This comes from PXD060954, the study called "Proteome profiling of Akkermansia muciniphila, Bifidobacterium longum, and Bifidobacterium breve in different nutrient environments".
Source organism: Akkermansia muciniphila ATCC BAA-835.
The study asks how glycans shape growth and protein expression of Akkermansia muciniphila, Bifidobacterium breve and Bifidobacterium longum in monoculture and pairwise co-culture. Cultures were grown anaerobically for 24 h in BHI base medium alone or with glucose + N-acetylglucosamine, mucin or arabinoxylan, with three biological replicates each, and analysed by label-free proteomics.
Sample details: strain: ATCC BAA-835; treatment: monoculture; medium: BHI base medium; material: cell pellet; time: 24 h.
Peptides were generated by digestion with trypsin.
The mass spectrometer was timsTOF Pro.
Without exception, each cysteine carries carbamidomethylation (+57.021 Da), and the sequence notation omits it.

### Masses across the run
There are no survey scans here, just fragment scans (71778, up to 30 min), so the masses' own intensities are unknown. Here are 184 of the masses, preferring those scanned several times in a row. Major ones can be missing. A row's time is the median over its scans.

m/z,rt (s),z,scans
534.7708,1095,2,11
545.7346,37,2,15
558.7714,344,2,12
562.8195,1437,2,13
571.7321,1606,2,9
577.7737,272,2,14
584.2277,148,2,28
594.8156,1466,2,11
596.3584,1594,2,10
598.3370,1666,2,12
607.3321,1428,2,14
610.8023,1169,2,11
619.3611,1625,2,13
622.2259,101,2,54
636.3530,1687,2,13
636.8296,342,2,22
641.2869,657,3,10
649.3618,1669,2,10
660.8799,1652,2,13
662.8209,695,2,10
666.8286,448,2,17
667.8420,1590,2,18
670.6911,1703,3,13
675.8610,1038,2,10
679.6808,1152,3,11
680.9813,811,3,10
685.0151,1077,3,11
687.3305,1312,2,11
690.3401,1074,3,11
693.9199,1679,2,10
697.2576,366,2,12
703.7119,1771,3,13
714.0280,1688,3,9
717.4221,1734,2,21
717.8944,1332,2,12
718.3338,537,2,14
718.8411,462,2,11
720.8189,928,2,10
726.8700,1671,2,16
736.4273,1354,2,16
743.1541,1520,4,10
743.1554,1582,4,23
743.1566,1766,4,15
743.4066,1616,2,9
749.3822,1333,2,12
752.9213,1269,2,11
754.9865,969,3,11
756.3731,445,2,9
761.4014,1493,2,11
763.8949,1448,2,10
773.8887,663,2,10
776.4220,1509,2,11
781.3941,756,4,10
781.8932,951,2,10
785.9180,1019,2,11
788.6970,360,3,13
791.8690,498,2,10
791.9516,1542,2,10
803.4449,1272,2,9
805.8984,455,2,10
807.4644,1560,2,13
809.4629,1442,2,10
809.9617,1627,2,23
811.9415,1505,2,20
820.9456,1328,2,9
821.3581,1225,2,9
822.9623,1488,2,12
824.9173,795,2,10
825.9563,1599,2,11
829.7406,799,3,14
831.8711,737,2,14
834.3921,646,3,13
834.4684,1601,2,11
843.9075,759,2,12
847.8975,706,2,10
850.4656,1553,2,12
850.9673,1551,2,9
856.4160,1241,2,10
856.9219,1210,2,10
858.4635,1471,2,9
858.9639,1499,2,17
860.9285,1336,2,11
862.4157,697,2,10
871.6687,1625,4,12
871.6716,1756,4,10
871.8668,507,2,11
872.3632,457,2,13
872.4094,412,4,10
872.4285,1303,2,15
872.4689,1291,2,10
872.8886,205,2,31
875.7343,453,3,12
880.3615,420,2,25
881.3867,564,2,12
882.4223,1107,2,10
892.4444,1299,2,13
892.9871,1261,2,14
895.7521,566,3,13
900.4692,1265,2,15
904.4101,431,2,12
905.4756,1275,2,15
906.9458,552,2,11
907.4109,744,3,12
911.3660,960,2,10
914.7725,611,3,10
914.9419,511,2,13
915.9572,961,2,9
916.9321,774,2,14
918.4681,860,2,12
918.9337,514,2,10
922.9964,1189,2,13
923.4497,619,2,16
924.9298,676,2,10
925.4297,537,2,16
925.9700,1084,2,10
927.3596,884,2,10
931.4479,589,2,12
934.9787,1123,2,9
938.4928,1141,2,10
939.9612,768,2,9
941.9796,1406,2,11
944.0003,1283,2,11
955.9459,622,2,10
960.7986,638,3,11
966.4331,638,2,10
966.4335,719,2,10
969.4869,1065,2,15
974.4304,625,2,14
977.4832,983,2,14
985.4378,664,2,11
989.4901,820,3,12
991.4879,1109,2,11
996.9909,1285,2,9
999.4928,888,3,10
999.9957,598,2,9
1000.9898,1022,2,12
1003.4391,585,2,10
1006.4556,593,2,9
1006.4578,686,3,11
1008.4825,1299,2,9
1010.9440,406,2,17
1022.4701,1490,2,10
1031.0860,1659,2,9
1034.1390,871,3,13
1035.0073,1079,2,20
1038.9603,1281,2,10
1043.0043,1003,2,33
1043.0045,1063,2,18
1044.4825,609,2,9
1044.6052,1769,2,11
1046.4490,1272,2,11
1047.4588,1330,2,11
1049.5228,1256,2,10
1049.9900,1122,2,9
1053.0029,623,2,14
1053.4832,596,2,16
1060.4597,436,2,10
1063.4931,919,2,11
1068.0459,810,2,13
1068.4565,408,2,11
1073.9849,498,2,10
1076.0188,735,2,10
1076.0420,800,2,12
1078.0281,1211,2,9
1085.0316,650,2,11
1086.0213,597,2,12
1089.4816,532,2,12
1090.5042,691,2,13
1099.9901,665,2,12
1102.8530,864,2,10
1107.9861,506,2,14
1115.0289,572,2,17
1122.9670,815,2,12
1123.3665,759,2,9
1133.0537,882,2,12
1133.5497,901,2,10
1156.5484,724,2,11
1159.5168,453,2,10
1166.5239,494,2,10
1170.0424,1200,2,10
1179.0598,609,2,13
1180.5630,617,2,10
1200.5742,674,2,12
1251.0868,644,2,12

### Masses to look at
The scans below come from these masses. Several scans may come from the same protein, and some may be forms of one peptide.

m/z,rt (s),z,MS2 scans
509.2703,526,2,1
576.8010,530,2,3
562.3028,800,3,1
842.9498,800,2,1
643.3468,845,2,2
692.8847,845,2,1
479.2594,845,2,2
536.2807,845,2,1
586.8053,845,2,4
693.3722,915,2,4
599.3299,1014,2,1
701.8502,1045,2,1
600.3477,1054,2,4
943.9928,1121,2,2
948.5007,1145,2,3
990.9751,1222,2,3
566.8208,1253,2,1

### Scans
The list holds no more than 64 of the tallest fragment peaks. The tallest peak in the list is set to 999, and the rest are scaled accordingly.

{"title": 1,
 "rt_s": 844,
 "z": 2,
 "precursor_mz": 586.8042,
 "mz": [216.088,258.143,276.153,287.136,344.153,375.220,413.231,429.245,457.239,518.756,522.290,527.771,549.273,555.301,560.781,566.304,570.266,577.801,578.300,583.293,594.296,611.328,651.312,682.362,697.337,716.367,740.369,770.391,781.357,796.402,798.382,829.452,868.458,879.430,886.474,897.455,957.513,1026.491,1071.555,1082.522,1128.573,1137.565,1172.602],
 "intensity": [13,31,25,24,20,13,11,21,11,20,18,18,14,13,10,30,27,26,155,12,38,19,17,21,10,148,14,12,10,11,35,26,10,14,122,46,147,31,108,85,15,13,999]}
Assigned peaks:
276.15: y2
375.22: y3
522.29: y4
716.37: y6
829.45: y7
886.47: y8
957.51: y9
1071.56: y10
287.14: b3
344.15: b4
457.24: b5
594.30: b6
651.31: b7
798.38: b8
897.46: b9
1026.49: b10
258.14: y2-H2O
868.46: y8-H2O
527.77: y10-NH3++
781.36: b8-NH3
879.43: b9-H2O
429.25: a5
566.30: a6
770.39: a8
577.80: precursor-H2O++
578.30: precursor-NH3++
1172.60: precursor
Shortlist:
1. TNAGLHGFVEK [99%]

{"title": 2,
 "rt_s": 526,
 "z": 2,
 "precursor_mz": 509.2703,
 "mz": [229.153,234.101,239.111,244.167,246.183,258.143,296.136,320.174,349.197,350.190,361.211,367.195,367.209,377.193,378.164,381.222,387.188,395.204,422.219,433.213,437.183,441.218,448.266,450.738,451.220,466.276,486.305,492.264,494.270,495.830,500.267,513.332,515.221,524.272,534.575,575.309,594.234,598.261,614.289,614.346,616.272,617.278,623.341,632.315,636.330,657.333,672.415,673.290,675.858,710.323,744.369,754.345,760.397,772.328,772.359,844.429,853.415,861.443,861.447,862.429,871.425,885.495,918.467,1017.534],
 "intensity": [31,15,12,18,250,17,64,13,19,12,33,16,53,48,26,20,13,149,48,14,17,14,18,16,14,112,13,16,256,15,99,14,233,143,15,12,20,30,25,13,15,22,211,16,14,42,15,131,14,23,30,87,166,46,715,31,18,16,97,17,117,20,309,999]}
Assigned peaks:
246.18: y2
361.21: y3
524.27: y4
623.34: y5
760.40: y6
861.45: y7
918.47: y8
258.14: b3
395.20: b4
494.27: b5
657.33: b6
772.36: b7
871.43: b8
229.15: y2-NH3
844.43: y7-NH3
422.22: y7-H2O++
450.74: y8-H2O++
451.22: y8-NH3++
377.19: b4-H2O
754.35: b7-H2O
853.42: b8-H2O
367.21: a4
466.28: a5
744.37: a7
500.27: precursor-H2O++
1017.53: precursor
296.14: int(GTH)
378.16: int(VYD)
515.22: int(HVYD)
Shortlist:
1. VGTHVYDVK [99%]

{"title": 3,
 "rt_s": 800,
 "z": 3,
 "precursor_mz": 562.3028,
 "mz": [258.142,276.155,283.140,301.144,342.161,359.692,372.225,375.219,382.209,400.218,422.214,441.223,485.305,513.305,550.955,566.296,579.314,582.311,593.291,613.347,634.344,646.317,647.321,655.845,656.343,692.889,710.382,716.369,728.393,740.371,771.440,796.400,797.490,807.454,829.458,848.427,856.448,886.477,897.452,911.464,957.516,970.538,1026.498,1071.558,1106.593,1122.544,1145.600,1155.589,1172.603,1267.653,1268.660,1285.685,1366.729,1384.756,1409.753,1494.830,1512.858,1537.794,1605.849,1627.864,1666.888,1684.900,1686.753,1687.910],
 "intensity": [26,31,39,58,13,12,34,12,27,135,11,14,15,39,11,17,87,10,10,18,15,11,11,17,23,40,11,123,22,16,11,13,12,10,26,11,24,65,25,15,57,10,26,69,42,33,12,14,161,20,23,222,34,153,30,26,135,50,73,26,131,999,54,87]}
Compared with scan 1, this peptide measures about 512.29 Da heavier. Recurring here: scan 1's y2, y3, y6, y7, y8, y9 and y10. Moved by the same mass: that scan's b4 to 856.45 (b9 here), b6 to 1106.59 (b11 here), b9 to 1409.75 (b14 here).
Assigned peaks:
276.16: y2
375.22: y3
579.31: y5
716.37: y6
829.46: y7
886.48: y8
957.52: y9
1071.56: y10
1172.60: y11
1285.69: y12
1384.76: y13
692.89: y13++
1512.86: y14
1627.86: y15
400.22: b4
513.31: b5
728.39: b7
856.45: b9
1106.59: b11
582.31: b12++
655.85: b13++
1409.75: b14
258.14: y2-H2O
1155.59: y11-NH3
1268.66: y12-NH3
634.34: y12-H2O++
1494.83: y14-H2O
283.14: b3-H2O
382.21: b4-H2O
710.38: b7-H2O
1145.60: b12-H2O
372.23: a4
485.31: a5
1684.90: precursor
441.22: int(HGFV)
656.34: b13++ 13C
Shortlist:
1. GDKVITNAGLHGFVEK [99%]

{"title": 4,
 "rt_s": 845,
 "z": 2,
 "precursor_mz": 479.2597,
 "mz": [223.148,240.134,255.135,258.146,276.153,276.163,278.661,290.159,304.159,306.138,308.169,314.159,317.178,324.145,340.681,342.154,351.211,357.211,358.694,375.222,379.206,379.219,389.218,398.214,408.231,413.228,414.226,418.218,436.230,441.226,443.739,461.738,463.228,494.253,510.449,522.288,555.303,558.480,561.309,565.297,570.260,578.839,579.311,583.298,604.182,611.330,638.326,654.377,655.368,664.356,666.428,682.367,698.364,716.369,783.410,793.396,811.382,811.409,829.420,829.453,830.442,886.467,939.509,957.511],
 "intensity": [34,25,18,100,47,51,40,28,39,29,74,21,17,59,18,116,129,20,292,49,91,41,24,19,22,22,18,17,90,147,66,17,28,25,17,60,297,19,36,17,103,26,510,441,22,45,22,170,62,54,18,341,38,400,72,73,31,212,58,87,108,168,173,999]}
Relative to scan 1, this peptide measures about 215.09 Da lighter. Shared peaks include that scan's y2, y3, y4, y6, y7 and y8. Shifted by that mass: that scan's b6 to 379.21 (b4 here), b7 to 436.23 (b5 here), b8 to 583.30 (b6 here), b9 to 682.37 (b7 here), b10 to 811.41 (b8 here).
Assigned peaks:
276.15: y2
375.22: y3
522.29: y4
579.31: y5
290.16: y5++
716.37: y6
358.69: y6++
829.45: y7
886.47: y8
443.74: y8++
379.21: b4
436.23: b5
583.30: b6
682.37: b7
811.41: b8
258.15: y2-H2O
357.21: y3-H2O
561.31: y5-H2O
698.36: y6-H2O
418.22: b5-H2O
565.30: b6-H2O
664.36: b7-H2O
793.40: b8-H2O
351.21: a4
408.23: a5
555.30: a6
783.41: a8
957.51: precursor
308.17: int(GLH)
342.15: int(HGF)
Shortlist:
1. AGLHGFVEK [99%]

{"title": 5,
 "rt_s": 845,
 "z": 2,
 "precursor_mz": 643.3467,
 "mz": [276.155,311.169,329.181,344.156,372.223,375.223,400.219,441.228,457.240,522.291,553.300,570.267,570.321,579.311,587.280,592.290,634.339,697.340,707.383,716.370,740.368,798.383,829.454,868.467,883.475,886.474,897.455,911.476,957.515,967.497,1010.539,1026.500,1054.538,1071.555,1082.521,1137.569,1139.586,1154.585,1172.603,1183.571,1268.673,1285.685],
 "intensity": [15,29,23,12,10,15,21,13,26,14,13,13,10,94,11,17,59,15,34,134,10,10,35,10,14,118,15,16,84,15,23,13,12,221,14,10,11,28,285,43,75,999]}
Compared with scan 1, this peptide measures about 113.09 Da heavier. Shared peaks include scan 1's y2, y3, y4, y6, y7, y8, y9 and y10. Shifted by that mass: scan 1's b3 to 400.22 (b4 here), b4 to 457.24 (b5 here), b5 to 570.32 (b6 here), b6 to 707.38 (b7 here), b8 to 911.48 (b9 here).
Assigned peaks:
276.16: y2
375.22: y3
522.29: y4
579.31: y5
716.37: y6
829.45: y7
886.47: y8
957.52: y9
1071.56: y10
1172.60: y11
329.18: b3
400.22: b4
457.24: b5
570.32: b6
707.38: b7
911.48: b9
1010.54: b10
1139.59: b11
868.47: y8-H2O
1054.54: y10-NH3
1154.59: y11-H2O
311.17: b3-H2O
553.30: b6-NH3
372.22: a4
883.48: a9
634.34: precursor-H2O++
1285.69: precursor
344.16: int(TNAG)
Shortlist:
1. ITNAGLHGFVEK [99%]

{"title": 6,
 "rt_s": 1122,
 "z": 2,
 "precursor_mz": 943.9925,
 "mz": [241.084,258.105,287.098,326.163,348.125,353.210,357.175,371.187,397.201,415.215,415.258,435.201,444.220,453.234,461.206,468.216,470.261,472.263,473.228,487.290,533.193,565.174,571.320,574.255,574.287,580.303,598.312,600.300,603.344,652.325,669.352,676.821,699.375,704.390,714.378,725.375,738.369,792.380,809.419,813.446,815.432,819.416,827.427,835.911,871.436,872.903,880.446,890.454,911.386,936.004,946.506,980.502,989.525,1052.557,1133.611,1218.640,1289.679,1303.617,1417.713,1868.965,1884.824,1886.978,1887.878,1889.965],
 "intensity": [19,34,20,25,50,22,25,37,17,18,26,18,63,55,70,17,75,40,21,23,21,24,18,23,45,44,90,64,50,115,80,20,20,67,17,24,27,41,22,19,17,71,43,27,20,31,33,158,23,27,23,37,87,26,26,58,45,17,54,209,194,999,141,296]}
Assigned peaks:
603.34: y5
704.39: y6
819.42: y7
890.45: y8
989.53: y9
1218.64: y12
1289.68: y13
1417.71: y14
815.43: y16++
258.11: b2
371.19: b3
470.26: b4
598.31: b5
669.35: b6
827.43: b8
871.44: y17-NH3++
241.08: b2-NH3
453.23: b4-NH3
580.30: b5-H2O
652.33: b6-NH3
738.37: b7-H2O
809.42: b8-H2O
880.45: b9-H2O
980.50: b10-NH3
1886.98: precursor
357.18: int(AVAD)
Shortlist:
1. QELVQASAAVADTDSIIR [99%]
Apparently also in the isolation window: MSELIGCPVTTVGVGPDR, 2+, precursor 944.47. Ions: y4 444.22, b4 461.21, b5 574.29, y7 699.38

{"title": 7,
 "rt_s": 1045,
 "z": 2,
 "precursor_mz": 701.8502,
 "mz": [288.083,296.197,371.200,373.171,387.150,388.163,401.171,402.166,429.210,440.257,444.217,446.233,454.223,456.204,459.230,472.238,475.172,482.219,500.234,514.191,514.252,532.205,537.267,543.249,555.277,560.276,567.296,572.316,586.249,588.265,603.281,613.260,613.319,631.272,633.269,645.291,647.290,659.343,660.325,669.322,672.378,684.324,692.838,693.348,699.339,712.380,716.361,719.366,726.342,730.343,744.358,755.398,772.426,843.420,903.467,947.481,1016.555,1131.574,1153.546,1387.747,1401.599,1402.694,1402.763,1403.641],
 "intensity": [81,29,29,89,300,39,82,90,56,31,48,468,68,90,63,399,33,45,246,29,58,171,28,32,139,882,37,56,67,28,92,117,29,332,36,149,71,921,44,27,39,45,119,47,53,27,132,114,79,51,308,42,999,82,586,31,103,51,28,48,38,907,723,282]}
Assigned peaks:
446.23: y4
560.28: y5
659.34: y6
772.43: y7
903.47: y8
1016.56: y9
1131.57: y10
387.15: b4
500.23: b5
631.27: b6
744.36: b7
843.42: b8
429.21: y4-NH3
543.25: y5-NH3
755.40: y7-NH3
482.22: b5-H2O
613.26: b6-H2O
726.34: b7-H2O
472.24: a5
603.28: a6
716.36: a7
692.84: precursor-H2O++
1402.69: precursor
288.08: int(GDD)
Shortlist:
1. VGDDLMLVNPSSR [99%]

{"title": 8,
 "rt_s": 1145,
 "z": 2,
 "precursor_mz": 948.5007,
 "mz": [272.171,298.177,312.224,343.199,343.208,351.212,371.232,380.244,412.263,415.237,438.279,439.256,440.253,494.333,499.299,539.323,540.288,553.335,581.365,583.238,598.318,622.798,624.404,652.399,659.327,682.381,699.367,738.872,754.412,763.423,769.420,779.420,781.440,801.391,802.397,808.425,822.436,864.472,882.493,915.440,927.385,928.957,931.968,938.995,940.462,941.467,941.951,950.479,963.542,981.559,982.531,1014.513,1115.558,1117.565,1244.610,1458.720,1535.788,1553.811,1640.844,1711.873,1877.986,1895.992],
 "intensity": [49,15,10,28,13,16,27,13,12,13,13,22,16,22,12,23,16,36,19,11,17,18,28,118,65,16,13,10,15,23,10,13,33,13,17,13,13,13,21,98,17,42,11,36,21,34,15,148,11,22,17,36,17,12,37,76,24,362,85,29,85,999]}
Assigned peaks:
272.17: y2
499.30: y4
659.33: y5
801.39: y7
915.44: y8
1014.51: y9
1115.56: y10
1244.61: y11
622.80: y11++
1553.81: y14
1640.84: y15
1711.87: y16
343.20: b4
440.25: b5
553.34: b6
652.40: b7
781.44: b8
882.49: b9
981.56: b10
1535.79: y14-H2O
763.42: b8-H2O
864.47: b9-H2O
963.54: b10-H2O
624.40: a7
1895.99: precursor
298.18: int(SPL)
439.26: int(PLVE)
Shortlist:
1. LAASPLVETVNAACQVPR [99%]

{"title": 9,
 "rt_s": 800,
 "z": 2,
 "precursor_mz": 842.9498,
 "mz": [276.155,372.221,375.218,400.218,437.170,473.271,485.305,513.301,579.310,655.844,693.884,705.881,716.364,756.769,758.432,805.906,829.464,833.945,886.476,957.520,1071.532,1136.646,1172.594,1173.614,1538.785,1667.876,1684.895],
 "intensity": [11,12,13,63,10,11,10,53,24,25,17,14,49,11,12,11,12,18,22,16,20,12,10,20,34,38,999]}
Same neutral mass as scan 3, in a different charge state and at about the same time. The peaks in common include that scan's y2, y3, y5, y6, y7, y8, y9 and y11.
Assigned peaks:
276.16: y2
375.22: y3
579.31: y5
716.36: y6
829.46: y7
886.48: y8
957.52: y9
1172.59: y11
400.22: b4
513.30: b5
655.84: b13++
1538.79: b15
372.22: a4
485.31: a5
833.95: precursor-H2O++
1684.90: precursor
Shortlist:
1. GDKVITNAGLHGFVEK [99%]

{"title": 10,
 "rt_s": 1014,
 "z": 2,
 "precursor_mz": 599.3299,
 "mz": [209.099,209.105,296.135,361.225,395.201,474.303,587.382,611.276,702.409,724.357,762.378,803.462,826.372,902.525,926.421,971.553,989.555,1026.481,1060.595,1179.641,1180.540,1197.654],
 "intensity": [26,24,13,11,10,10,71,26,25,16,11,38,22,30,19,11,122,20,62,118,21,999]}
Assigned peaks:
361.23: y3
474.30: y4
587.38: y5
702.41: y6
803.46: y7
902.53: y8
989.56: y9
1060.60: y10
209.11: b2
296.14: b3
395.20: b4
611.28: b6
724.36: b7
971.55: y9-H2O
1197.65: precursor
Shortlist:
1. HASVTDLLSVR [99%]

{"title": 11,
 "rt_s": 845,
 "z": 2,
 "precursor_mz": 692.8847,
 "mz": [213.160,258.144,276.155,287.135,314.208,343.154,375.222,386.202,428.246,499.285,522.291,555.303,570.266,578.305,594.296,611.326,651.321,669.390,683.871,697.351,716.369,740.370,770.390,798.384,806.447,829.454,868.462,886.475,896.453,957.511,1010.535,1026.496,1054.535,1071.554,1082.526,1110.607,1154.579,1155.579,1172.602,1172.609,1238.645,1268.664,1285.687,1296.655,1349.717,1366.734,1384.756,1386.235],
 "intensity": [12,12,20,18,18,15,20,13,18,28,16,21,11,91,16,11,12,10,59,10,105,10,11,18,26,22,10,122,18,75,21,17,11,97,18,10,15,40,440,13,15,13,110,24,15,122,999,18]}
Relative to scan 5, this peptide measures about 99.08 Da heavier. Shared peaks include scan 5's y3, y4, y6, y7, y8, y9, y10 and y11. Shifted by that mass: scan 5's b3 to 428.25 (b4 here), b4 to 499.29 (b5 here), b6 to 669.39 (b7 here), b7 to 806.45 (b8 here), b9 to 1010.54 (b10 here).
Assigned peaks:
276.16: y2
375.22: y3
522.29: y4
716.37: y6
829.45: y7
886.48: y8
957.51: y9
1071.55: y10
1172.61: y11
1285.69: y12
213.16: b2
314.21: b3
428.25: b4
499.29: b5
669.39: b7
806.45: b8
1010.54: b10
555.30: b11++
1238.65: b12
258.14: y2-H2O
868.46: y8-H2O
1054.54: y10-NH3
1154.58: y11-H2O
1155.58: y11-NH3
1268.66: y12-NH3
683.87: precursor-H2O++
1384.76: precursor
287.14: int(TNA)
Shortlist:
1. VITNAGLHGFVEK [99%]

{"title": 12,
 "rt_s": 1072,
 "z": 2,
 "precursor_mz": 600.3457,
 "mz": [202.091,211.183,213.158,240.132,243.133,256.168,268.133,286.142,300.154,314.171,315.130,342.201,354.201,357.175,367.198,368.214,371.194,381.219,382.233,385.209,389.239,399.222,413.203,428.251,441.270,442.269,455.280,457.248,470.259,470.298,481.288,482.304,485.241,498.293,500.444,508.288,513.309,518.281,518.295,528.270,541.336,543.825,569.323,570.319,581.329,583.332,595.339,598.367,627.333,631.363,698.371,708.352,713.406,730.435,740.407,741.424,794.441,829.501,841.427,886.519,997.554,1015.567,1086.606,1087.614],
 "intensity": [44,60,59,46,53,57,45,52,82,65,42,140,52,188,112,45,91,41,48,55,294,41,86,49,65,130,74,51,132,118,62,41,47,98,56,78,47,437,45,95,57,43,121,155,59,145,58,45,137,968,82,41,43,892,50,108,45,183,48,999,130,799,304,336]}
Assigned peaks:
389.24: y3
518.28: y4
631.36: y5
730.44: y6
829.50: y7
886.52: y8
1015.57: y9
508.29: y9++
1086.61: y10
314.17: b3
371.19: b4
470.26: b5
569.32: b6
713.41: y6-NH3
997.55: y9-H2O
442.27: a5
541.34: a6
213.16: int(VI)
243.13: int(IE)
286.14: int(EGV)
342.20: int(VIE)
357.18: int(AEGV)
385.21: int(EGVV)
441.27: int(VVIE)
1087.61: y10 13C
Shortlist:
1. IAEGVVIELEK [99%]

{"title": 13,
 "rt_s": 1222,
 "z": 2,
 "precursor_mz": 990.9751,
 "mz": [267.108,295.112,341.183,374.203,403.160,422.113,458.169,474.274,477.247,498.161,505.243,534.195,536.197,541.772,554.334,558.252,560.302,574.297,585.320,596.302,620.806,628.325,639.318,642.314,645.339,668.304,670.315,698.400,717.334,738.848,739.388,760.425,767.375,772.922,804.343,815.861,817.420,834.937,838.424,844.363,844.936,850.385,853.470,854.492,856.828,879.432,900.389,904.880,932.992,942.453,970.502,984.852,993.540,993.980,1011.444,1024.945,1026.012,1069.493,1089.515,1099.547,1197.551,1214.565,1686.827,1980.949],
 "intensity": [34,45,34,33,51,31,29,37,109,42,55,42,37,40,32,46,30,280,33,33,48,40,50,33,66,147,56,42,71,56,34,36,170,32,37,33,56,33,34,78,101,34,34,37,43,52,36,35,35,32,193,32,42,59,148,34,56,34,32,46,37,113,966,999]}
Assigned peaks:
477.25: y4
574.30: y5
645.34: y6
970.50: y9
1099.55: y10
1214.57: y11
738.85: y13++
1686.83: y15
295.11: b2
505.24: b4
668.30: b5
767.38: b6
1011.44: b8
541.77: y10-NH3++
1197.55: y11-NH3
374.20: int(YPI)
Shortlist:
1. MYPIYVDEPDIAPAQMK [99%]

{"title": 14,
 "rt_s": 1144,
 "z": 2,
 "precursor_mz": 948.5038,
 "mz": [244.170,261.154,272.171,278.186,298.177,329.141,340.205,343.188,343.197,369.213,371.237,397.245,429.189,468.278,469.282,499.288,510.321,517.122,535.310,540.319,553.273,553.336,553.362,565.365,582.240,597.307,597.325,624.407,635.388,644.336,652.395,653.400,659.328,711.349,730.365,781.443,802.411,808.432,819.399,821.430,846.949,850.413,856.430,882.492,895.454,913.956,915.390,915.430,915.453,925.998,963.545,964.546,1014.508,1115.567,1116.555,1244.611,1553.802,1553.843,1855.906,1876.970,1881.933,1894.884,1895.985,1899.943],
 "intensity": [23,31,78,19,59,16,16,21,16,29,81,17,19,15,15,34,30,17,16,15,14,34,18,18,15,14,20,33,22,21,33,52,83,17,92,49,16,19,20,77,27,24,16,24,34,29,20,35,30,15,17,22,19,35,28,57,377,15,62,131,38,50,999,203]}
Same precursor as scan 8 and at about the same time. The peaks in common include that scan's b9, y2, y5, y8, y9, y10, y11 and y14.
Assigned peaks:
272.17: y2
371.24: y3
659.33: y5
730.37: y6
915.45: y8
1014.51: y9
1115.57: y10
1244.61: y11
1553.80: y14
856.43: y16++
343.20: b4
553.34: b6
652.40: b7
781.44: b8
882.49: b9
963.55: b10-H2O
624.41: a7
1895.99: precursor
298.18: int(SPL)
369.21: int(ASPL)
397.25: int(SPLV)
Shortlist:
1. LAASPLVETVNAACQVPR [99%]

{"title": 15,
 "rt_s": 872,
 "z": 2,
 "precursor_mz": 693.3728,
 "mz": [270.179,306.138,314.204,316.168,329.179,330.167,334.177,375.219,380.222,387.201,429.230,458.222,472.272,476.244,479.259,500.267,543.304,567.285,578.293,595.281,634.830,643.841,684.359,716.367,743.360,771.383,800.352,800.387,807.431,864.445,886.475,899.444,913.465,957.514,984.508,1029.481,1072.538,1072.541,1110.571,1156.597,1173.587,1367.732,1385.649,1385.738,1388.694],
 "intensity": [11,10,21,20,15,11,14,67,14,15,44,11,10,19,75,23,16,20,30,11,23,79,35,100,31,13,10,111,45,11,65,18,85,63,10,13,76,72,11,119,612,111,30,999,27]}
Against scan 11, the neutral mass is about 0.98 Da heavier. Recurring here: scan 11's b3, y3, y6, y8 and y9. Moved by the same mass: scan 11's b4 to 429.23, b5 to 500.27, b8 to 807.43, y10 to 1072.54, y11 to 1173.59.
Assigned peaks:
375.22: y3
716.37: y6
886.48: y8
957.51: y9
479.26: y9++
1072.54: y10
1173.59: y11
643.84: y12++
314.20: b3
429.23: b4
500.27: b5
807.43: b8
864.45: b9
1110.57: b11
578.29: y11-H2O++
634.83: y12-H2O++
472.27: a5
684.36: precursor-H2O++
1385.74: precursor
330.17: int(ITN[Deamidated])
Shortlist:
1. VITN[Deamidated]AGLHGFVEK [99%]

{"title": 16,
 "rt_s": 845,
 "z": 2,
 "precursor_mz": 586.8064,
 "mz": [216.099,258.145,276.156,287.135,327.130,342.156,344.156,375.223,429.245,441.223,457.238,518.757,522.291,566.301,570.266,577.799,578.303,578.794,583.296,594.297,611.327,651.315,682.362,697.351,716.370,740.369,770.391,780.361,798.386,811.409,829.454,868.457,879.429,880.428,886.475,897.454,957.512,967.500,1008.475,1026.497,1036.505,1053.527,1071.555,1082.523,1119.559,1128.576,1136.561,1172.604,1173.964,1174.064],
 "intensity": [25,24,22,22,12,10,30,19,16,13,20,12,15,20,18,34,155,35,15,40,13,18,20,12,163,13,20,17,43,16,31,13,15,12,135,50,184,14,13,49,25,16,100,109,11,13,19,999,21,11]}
The same precursor as scan 1 and at about the same time. Shared peaks include that scan's y2, y3, y4, y6, y7, y8, y9 and y10.
Assigned peaks:
276.16: y2
375.22: y3
522.29: y4
716.37: y6
829.45: y7
886.48: y8
957.51: y9
1071.56: y10
216.10: b2
287.14: b3
344.16: b4
457.24: b5
594.30: b6
651.32: b7
798.39: b8
897.45: b9
1026.50: b10
258.15: y2-H2O
868.46: y8-H2O
327.13: b4-NH3
880.43: b9-NH3
429.25: a5
566.30: a6
770.39: a8
577.80: precursor-H2O++
1172.60: precursor
342.16: int(HGF)
441.22: int(HGFV)
Shortlist:
1. TNAGLHGFVEK [99%]

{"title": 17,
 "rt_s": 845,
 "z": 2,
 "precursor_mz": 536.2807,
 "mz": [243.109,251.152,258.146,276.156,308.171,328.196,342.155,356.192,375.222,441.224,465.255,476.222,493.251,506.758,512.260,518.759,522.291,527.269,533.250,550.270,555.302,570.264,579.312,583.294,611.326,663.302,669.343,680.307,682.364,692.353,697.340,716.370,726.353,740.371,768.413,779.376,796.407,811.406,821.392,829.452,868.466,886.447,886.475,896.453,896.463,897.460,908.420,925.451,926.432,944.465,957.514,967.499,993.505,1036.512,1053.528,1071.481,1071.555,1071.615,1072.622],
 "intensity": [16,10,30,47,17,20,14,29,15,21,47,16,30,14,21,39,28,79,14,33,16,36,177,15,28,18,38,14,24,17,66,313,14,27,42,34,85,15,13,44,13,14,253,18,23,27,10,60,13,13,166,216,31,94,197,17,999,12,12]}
Compared with scan 1, this peptide measures about 101.05 Da lighter. Shared peaks include scan 1's y2, y3, y4, y6, y7, y8 and y9. Shifted by that mass: that scan's b4 to 243.11 (b3 here), b5 to 356.19 (b4 here), b6 to 493.25 (b5 here), b7 to 550.27 (b6 here), b8 to 697.34 (b7 here).
Assigned peaks:
276.16: y2
375.22: y3
522.29: y4
579.31: y5
716.37: y6
829.45: y7
886.48: y8
957.51: y9
243.11: b3
356.19: b4
493.25: b5
550.27: b6
697.34: b7
796.41: b8
925.45: b9
258.15: y2-H2O
868.47: y8-H2O
476.22: b5-NH3
533.25: b6-NH3
680.31: b7-NH3
779.38: b8-NH3
908.42: b9-NH3
328.20: a4
465.26: a5
669.34: a7
768.41: a8
897.46: a9
1071.56: precursor
308.17: int(GLH)
342.16: int(HGF)
441.22: int(HGFV)
Shortlist:
1. NAGLHGFVEK [99%]

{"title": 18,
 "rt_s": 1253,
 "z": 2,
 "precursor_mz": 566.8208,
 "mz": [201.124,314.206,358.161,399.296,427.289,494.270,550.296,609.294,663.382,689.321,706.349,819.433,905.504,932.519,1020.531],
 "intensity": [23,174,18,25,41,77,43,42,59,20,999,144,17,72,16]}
Assigned peaks:
494.27: y4
609.29: y5
706.35: y6
819.43: y7
932.52: y8
201.12: b2
314.21: b3
427.29: b4
689.32: y6-NH3
399.30: a4
Shortlist:
1. SLLIPDTFAR [99%]
Apparently also in the isolation window: IDEIIIFDR, 2+, precursor 567.31. Ions: b3 358.16, y4 550.30, y5 663.38, y7 905.50, y8 1020.53

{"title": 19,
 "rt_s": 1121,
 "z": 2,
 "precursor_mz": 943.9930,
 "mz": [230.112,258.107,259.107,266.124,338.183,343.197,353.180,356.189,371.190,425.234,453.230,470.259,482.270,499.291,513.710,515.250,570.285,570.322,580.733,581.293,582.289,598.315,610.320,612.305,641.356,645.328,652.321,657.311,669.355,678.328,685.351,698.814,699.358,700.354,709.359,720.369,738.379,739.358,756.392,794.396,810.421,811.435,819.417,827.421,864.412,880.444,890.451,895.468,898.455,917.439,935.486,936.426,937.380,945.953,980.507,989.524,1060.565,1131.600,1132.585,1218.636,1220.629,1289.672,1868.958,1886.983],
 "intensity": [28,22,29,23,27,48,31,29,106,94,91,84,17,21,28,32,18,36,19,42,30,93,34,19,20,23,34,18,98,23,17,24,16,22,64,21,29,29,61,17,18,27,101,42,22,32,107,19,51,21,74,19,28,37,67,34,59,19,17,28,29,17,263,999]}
The same precursor as scan 6 and at about the same time. The peaks in common include that scan's b5, b6, b8, y7, y8, y9, y12 and y13.
Assigned peaks:
819.42: y7
890.45: y8
989.52: y9
1060.57: y10
1131.60: y11
1218.64: y12
1289.67: y13
645.33: y13++
709.36: y14++
258.11: b2
371.19: b3
470.26: b4
598.32: b5
669.36: b6
756.39: b7
827.42: b8
898.46: b9
700.35: y14-H2O++
353.18: b3-H2O
453.23: b4-NH3
581.29: b5-NH3
652.32: b6-NH3
738.38: b7-H2O
739.36: b7-NH3
880.44: b9-H2O
980.51: b10-NH3
230.11: a2
343.20: a3
570.32: a5
641.36: a6
935.49: precursor-NH3++
1886.98: precursor
Shortlist:
1. QELVQASAAVADTDSIIR [99%]

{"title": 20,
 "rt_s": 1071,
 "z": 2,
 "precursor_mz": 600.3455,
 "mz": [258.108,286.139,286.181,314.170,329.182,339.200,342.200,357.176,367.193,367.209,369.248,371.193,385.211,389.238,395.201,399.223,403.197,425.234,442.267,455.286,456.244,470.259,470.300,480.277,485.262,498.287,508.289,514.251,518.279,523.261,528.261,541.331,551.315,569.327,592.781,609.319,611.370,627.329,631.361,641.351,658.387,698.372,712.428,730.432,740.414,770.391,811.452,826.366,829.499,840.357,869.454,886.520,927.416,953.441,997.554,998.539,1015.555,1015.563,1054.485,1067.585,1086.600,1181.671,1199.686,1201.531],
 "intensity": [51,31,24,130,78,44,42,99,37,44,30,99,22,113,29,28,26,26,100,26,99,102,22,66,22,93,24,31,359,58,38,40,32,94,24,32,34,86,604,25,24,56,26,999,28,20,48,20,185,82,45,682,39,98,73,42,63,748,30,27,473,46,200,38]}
The same precursor as scan 12 and at about the same time. Shared peaks include that scan's y4, y5, y6, y7, y8, y9, y9++ and y10.
Assigned peaks:
389.24: y3
518.28: y4
631.36: y5
730.43: y6
829.50: y7
886.52: y8
1015.56: y9
508.29: y9++
1086.60: y10
314.17: b3
371.19: b4
470.26: b5
569.33: b6
811.45: b8
712.43: y6-H2O
997.55: y9-H2O
998.54: y9-NH3
551.32: b6-H2O
442.27: a5
541.33: a6
1199.69: precursor
258.11: int(AEG)
286.14: int(EGV)
342.20: int(VIE)
357.18: int(AEGV)
369.25: int(GVVI)
455.29: int(VIEL)
485.26: int(IELE)
Shortlist:
1. IAEGVVIELEK [99%]

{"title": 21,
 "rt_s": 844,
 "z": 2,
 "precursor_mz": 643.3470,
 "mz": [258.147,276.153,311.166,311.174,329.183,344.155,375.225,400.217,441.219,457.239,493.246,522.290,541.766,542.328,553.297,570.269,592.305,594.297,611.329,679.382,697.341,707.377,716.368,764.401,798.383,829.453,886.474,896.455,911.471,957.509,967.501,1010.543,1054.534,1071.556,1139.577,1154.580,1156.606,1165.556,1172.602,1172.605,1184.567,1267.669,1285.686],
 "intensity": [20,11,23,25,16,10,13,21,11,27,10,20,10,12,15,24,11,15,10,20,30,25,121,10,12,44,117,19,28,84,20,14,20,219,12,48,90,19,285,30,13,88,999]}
The same precursor as scan 5 and at about the same time. Recurring here: scan 5's y3, y4, y6, y7, y8, y9, y10 and y11.
Assigned peaks:
276.15: y2
375.23: y3
522.29: y4
716.37: y6
829.45: y7
886.47: y8
957.51: y9
1071.56: y10
1172.61: y11
329.18: b3
400.22: b4
457.24: b5
707.38: b7
764.40: b8
911.47: b9
1010.54: b10
1139.58: b11
258.15: y2-H2O
1054.53: y10-NH3
1154.58: y11-H2O
311.17: b3-H2O
553.30: b6-NH3
679.38: a7
1285.69: precursor
344.16: int(TNAG)
441.22: int(HGFV)
Shortlist:
1. ITNAGLHGFVEK [99%]

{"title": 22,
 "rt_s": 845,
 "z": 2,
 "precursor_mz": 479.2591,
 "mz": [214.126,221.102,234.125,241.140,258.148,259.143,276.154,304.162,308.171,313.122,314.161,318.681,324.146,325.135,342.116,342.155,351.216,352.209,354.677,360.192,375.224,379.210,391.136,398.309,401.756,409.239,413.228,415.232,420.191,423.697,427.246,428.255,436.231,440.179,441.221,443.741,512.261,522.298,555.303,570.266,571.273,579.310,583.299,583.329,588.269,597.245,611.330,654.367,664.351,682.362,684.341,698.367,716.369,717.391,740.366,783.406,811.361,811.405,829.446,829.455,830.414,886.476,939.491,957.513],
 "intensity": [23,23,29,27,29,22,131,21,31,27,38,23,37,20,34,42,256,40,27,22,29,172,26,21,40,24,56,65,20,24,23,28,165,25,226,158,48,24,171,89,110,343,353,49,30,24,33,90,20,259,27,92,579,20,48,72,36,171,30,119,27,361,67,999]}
Same precursor as scan 4 and at about the same time. Recurring here: scan 4's y2, y3, y4, y5, y6, y7, y8 and y8++.
Assigned peaks:
276.15: y2
375.22: y3
522.30: y4
579.31: y5
716.37: y6
829.46: y7
415.23: y7++
886.48: y8
443.74: y8++
379.21: b4
436.23: b5
583.30: b6
682.36: b7
811.41: b8
258.15: y2-H2O
698.37: y6-H2O
664.35: b7-H2O
351.22: a4
555.30: a6
654.37: a7
957.51: precursor
308.17: int(GLH)
342.16: int(HGF)
441.22: int(HGFV)
Shortlist:
1. AGLHGFVEK [99%]

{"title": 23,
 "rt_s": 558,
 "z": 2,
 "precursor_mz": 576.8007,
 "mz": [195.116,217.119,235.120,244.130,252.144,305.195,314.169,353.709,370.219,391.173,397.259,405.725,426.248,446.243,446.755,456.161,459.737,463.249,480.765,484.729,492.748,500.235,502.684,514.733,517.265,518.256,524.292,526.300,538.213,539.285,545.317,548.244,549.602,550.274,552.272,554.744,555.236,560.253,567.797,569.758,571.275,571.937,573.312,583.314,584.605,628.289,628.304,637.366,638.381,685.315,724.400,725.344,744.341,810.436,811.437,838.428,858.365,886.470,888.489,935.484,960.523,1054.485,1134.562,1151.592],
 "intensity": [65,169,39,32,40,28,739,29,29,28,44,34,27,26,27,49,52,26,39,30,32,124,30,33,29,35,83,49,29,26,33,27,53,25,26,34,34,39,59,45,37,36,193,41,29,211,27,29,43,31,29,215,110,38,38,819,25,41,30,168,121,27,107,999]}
Assigned peaks: -
Shortlist: unassigned

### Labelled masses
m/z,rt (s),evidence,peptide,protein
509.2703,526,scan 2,VGTHVYDVK,FtsX-like permease family protein (B2UMW7)
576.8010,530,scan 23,unknown,-
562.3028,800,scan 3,GDKVITNAGLHGFVEK,Sec translocon accessory complex subunit YajC (B2UMR1)
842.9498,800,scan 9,GDKVITNAGLHGFVEK,Sec translocon accessory complex subunit YajC (B2UMR1)
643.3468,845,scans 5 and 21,ITNAGLHGFVEK,Sec translocon accessory complex subunit YajC (B2UMR1)
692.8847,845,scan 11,VITNAGLHGFVEK,Sec translocon accessory complex subunit YajC (B2UMR1)
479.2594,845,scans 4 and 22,AGLHGFVEK,Sec translocon accessory complex subunit YajC (B2UMR1)
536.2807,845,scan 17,NAGLHGFVEK,Sec translocon accessory complex subunit YajC (B2UMR1)
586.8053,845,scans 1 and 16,TNAGLHGFVEK,Sec translocon accessory complex subunit YajC (B2UMR1)
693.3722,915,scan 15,VITN[Deamidated]AGLHGFVEK,Sec translocon accessory complex subunit YajC (B2UMR1)
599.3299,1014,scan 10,HASVTDLLSVR,FtsX-like permease family protein (B2UMW7)
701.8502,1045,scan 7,VGDDLMLVNPSSR,FtsX-like permease family protein (B2UMW7)
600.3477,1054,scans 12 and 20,IAEGVVIELEK,Sec translocon accessory complex subunit YajC (B2UMR1)
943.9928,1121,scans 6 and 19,QELVQASAAVADTDSIIR,FtsX-like permease family protein (B2UMW7)
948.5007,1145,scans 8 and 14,LAASPLVETVNAACQVPR,FtsX-like permease family protein (B2UMW7)
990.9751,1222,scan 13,MYPIYVDEPDIAPAQMK,FtsX-like permease family protein (B2UMW7)
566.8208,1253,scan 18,SLLIPDTFAR,FtsX-like permease family protein (B2UMW7)

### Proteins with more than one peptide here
- Scans 1, 3, 4, 5, 9, 11, 12, 15, 16, 17, 20, 21 and 22: 7 peptides of Sec translocon accessory complex subunit YajC (Amuc_0275, B2UMR1). These scans cover residues 67-82 and 92-102 of its 110 residues.
- Scans 2, 6, 7, 8, 10, 13, 14, 18 and 19: 7 peptides of FtsX-like permease family protein (Amuc_0334, B2UMW7). These scans cover residues 88-105, 184-192, 260-277, 575-591, 642-651, 657-669 and 929-939 of its 941 residues.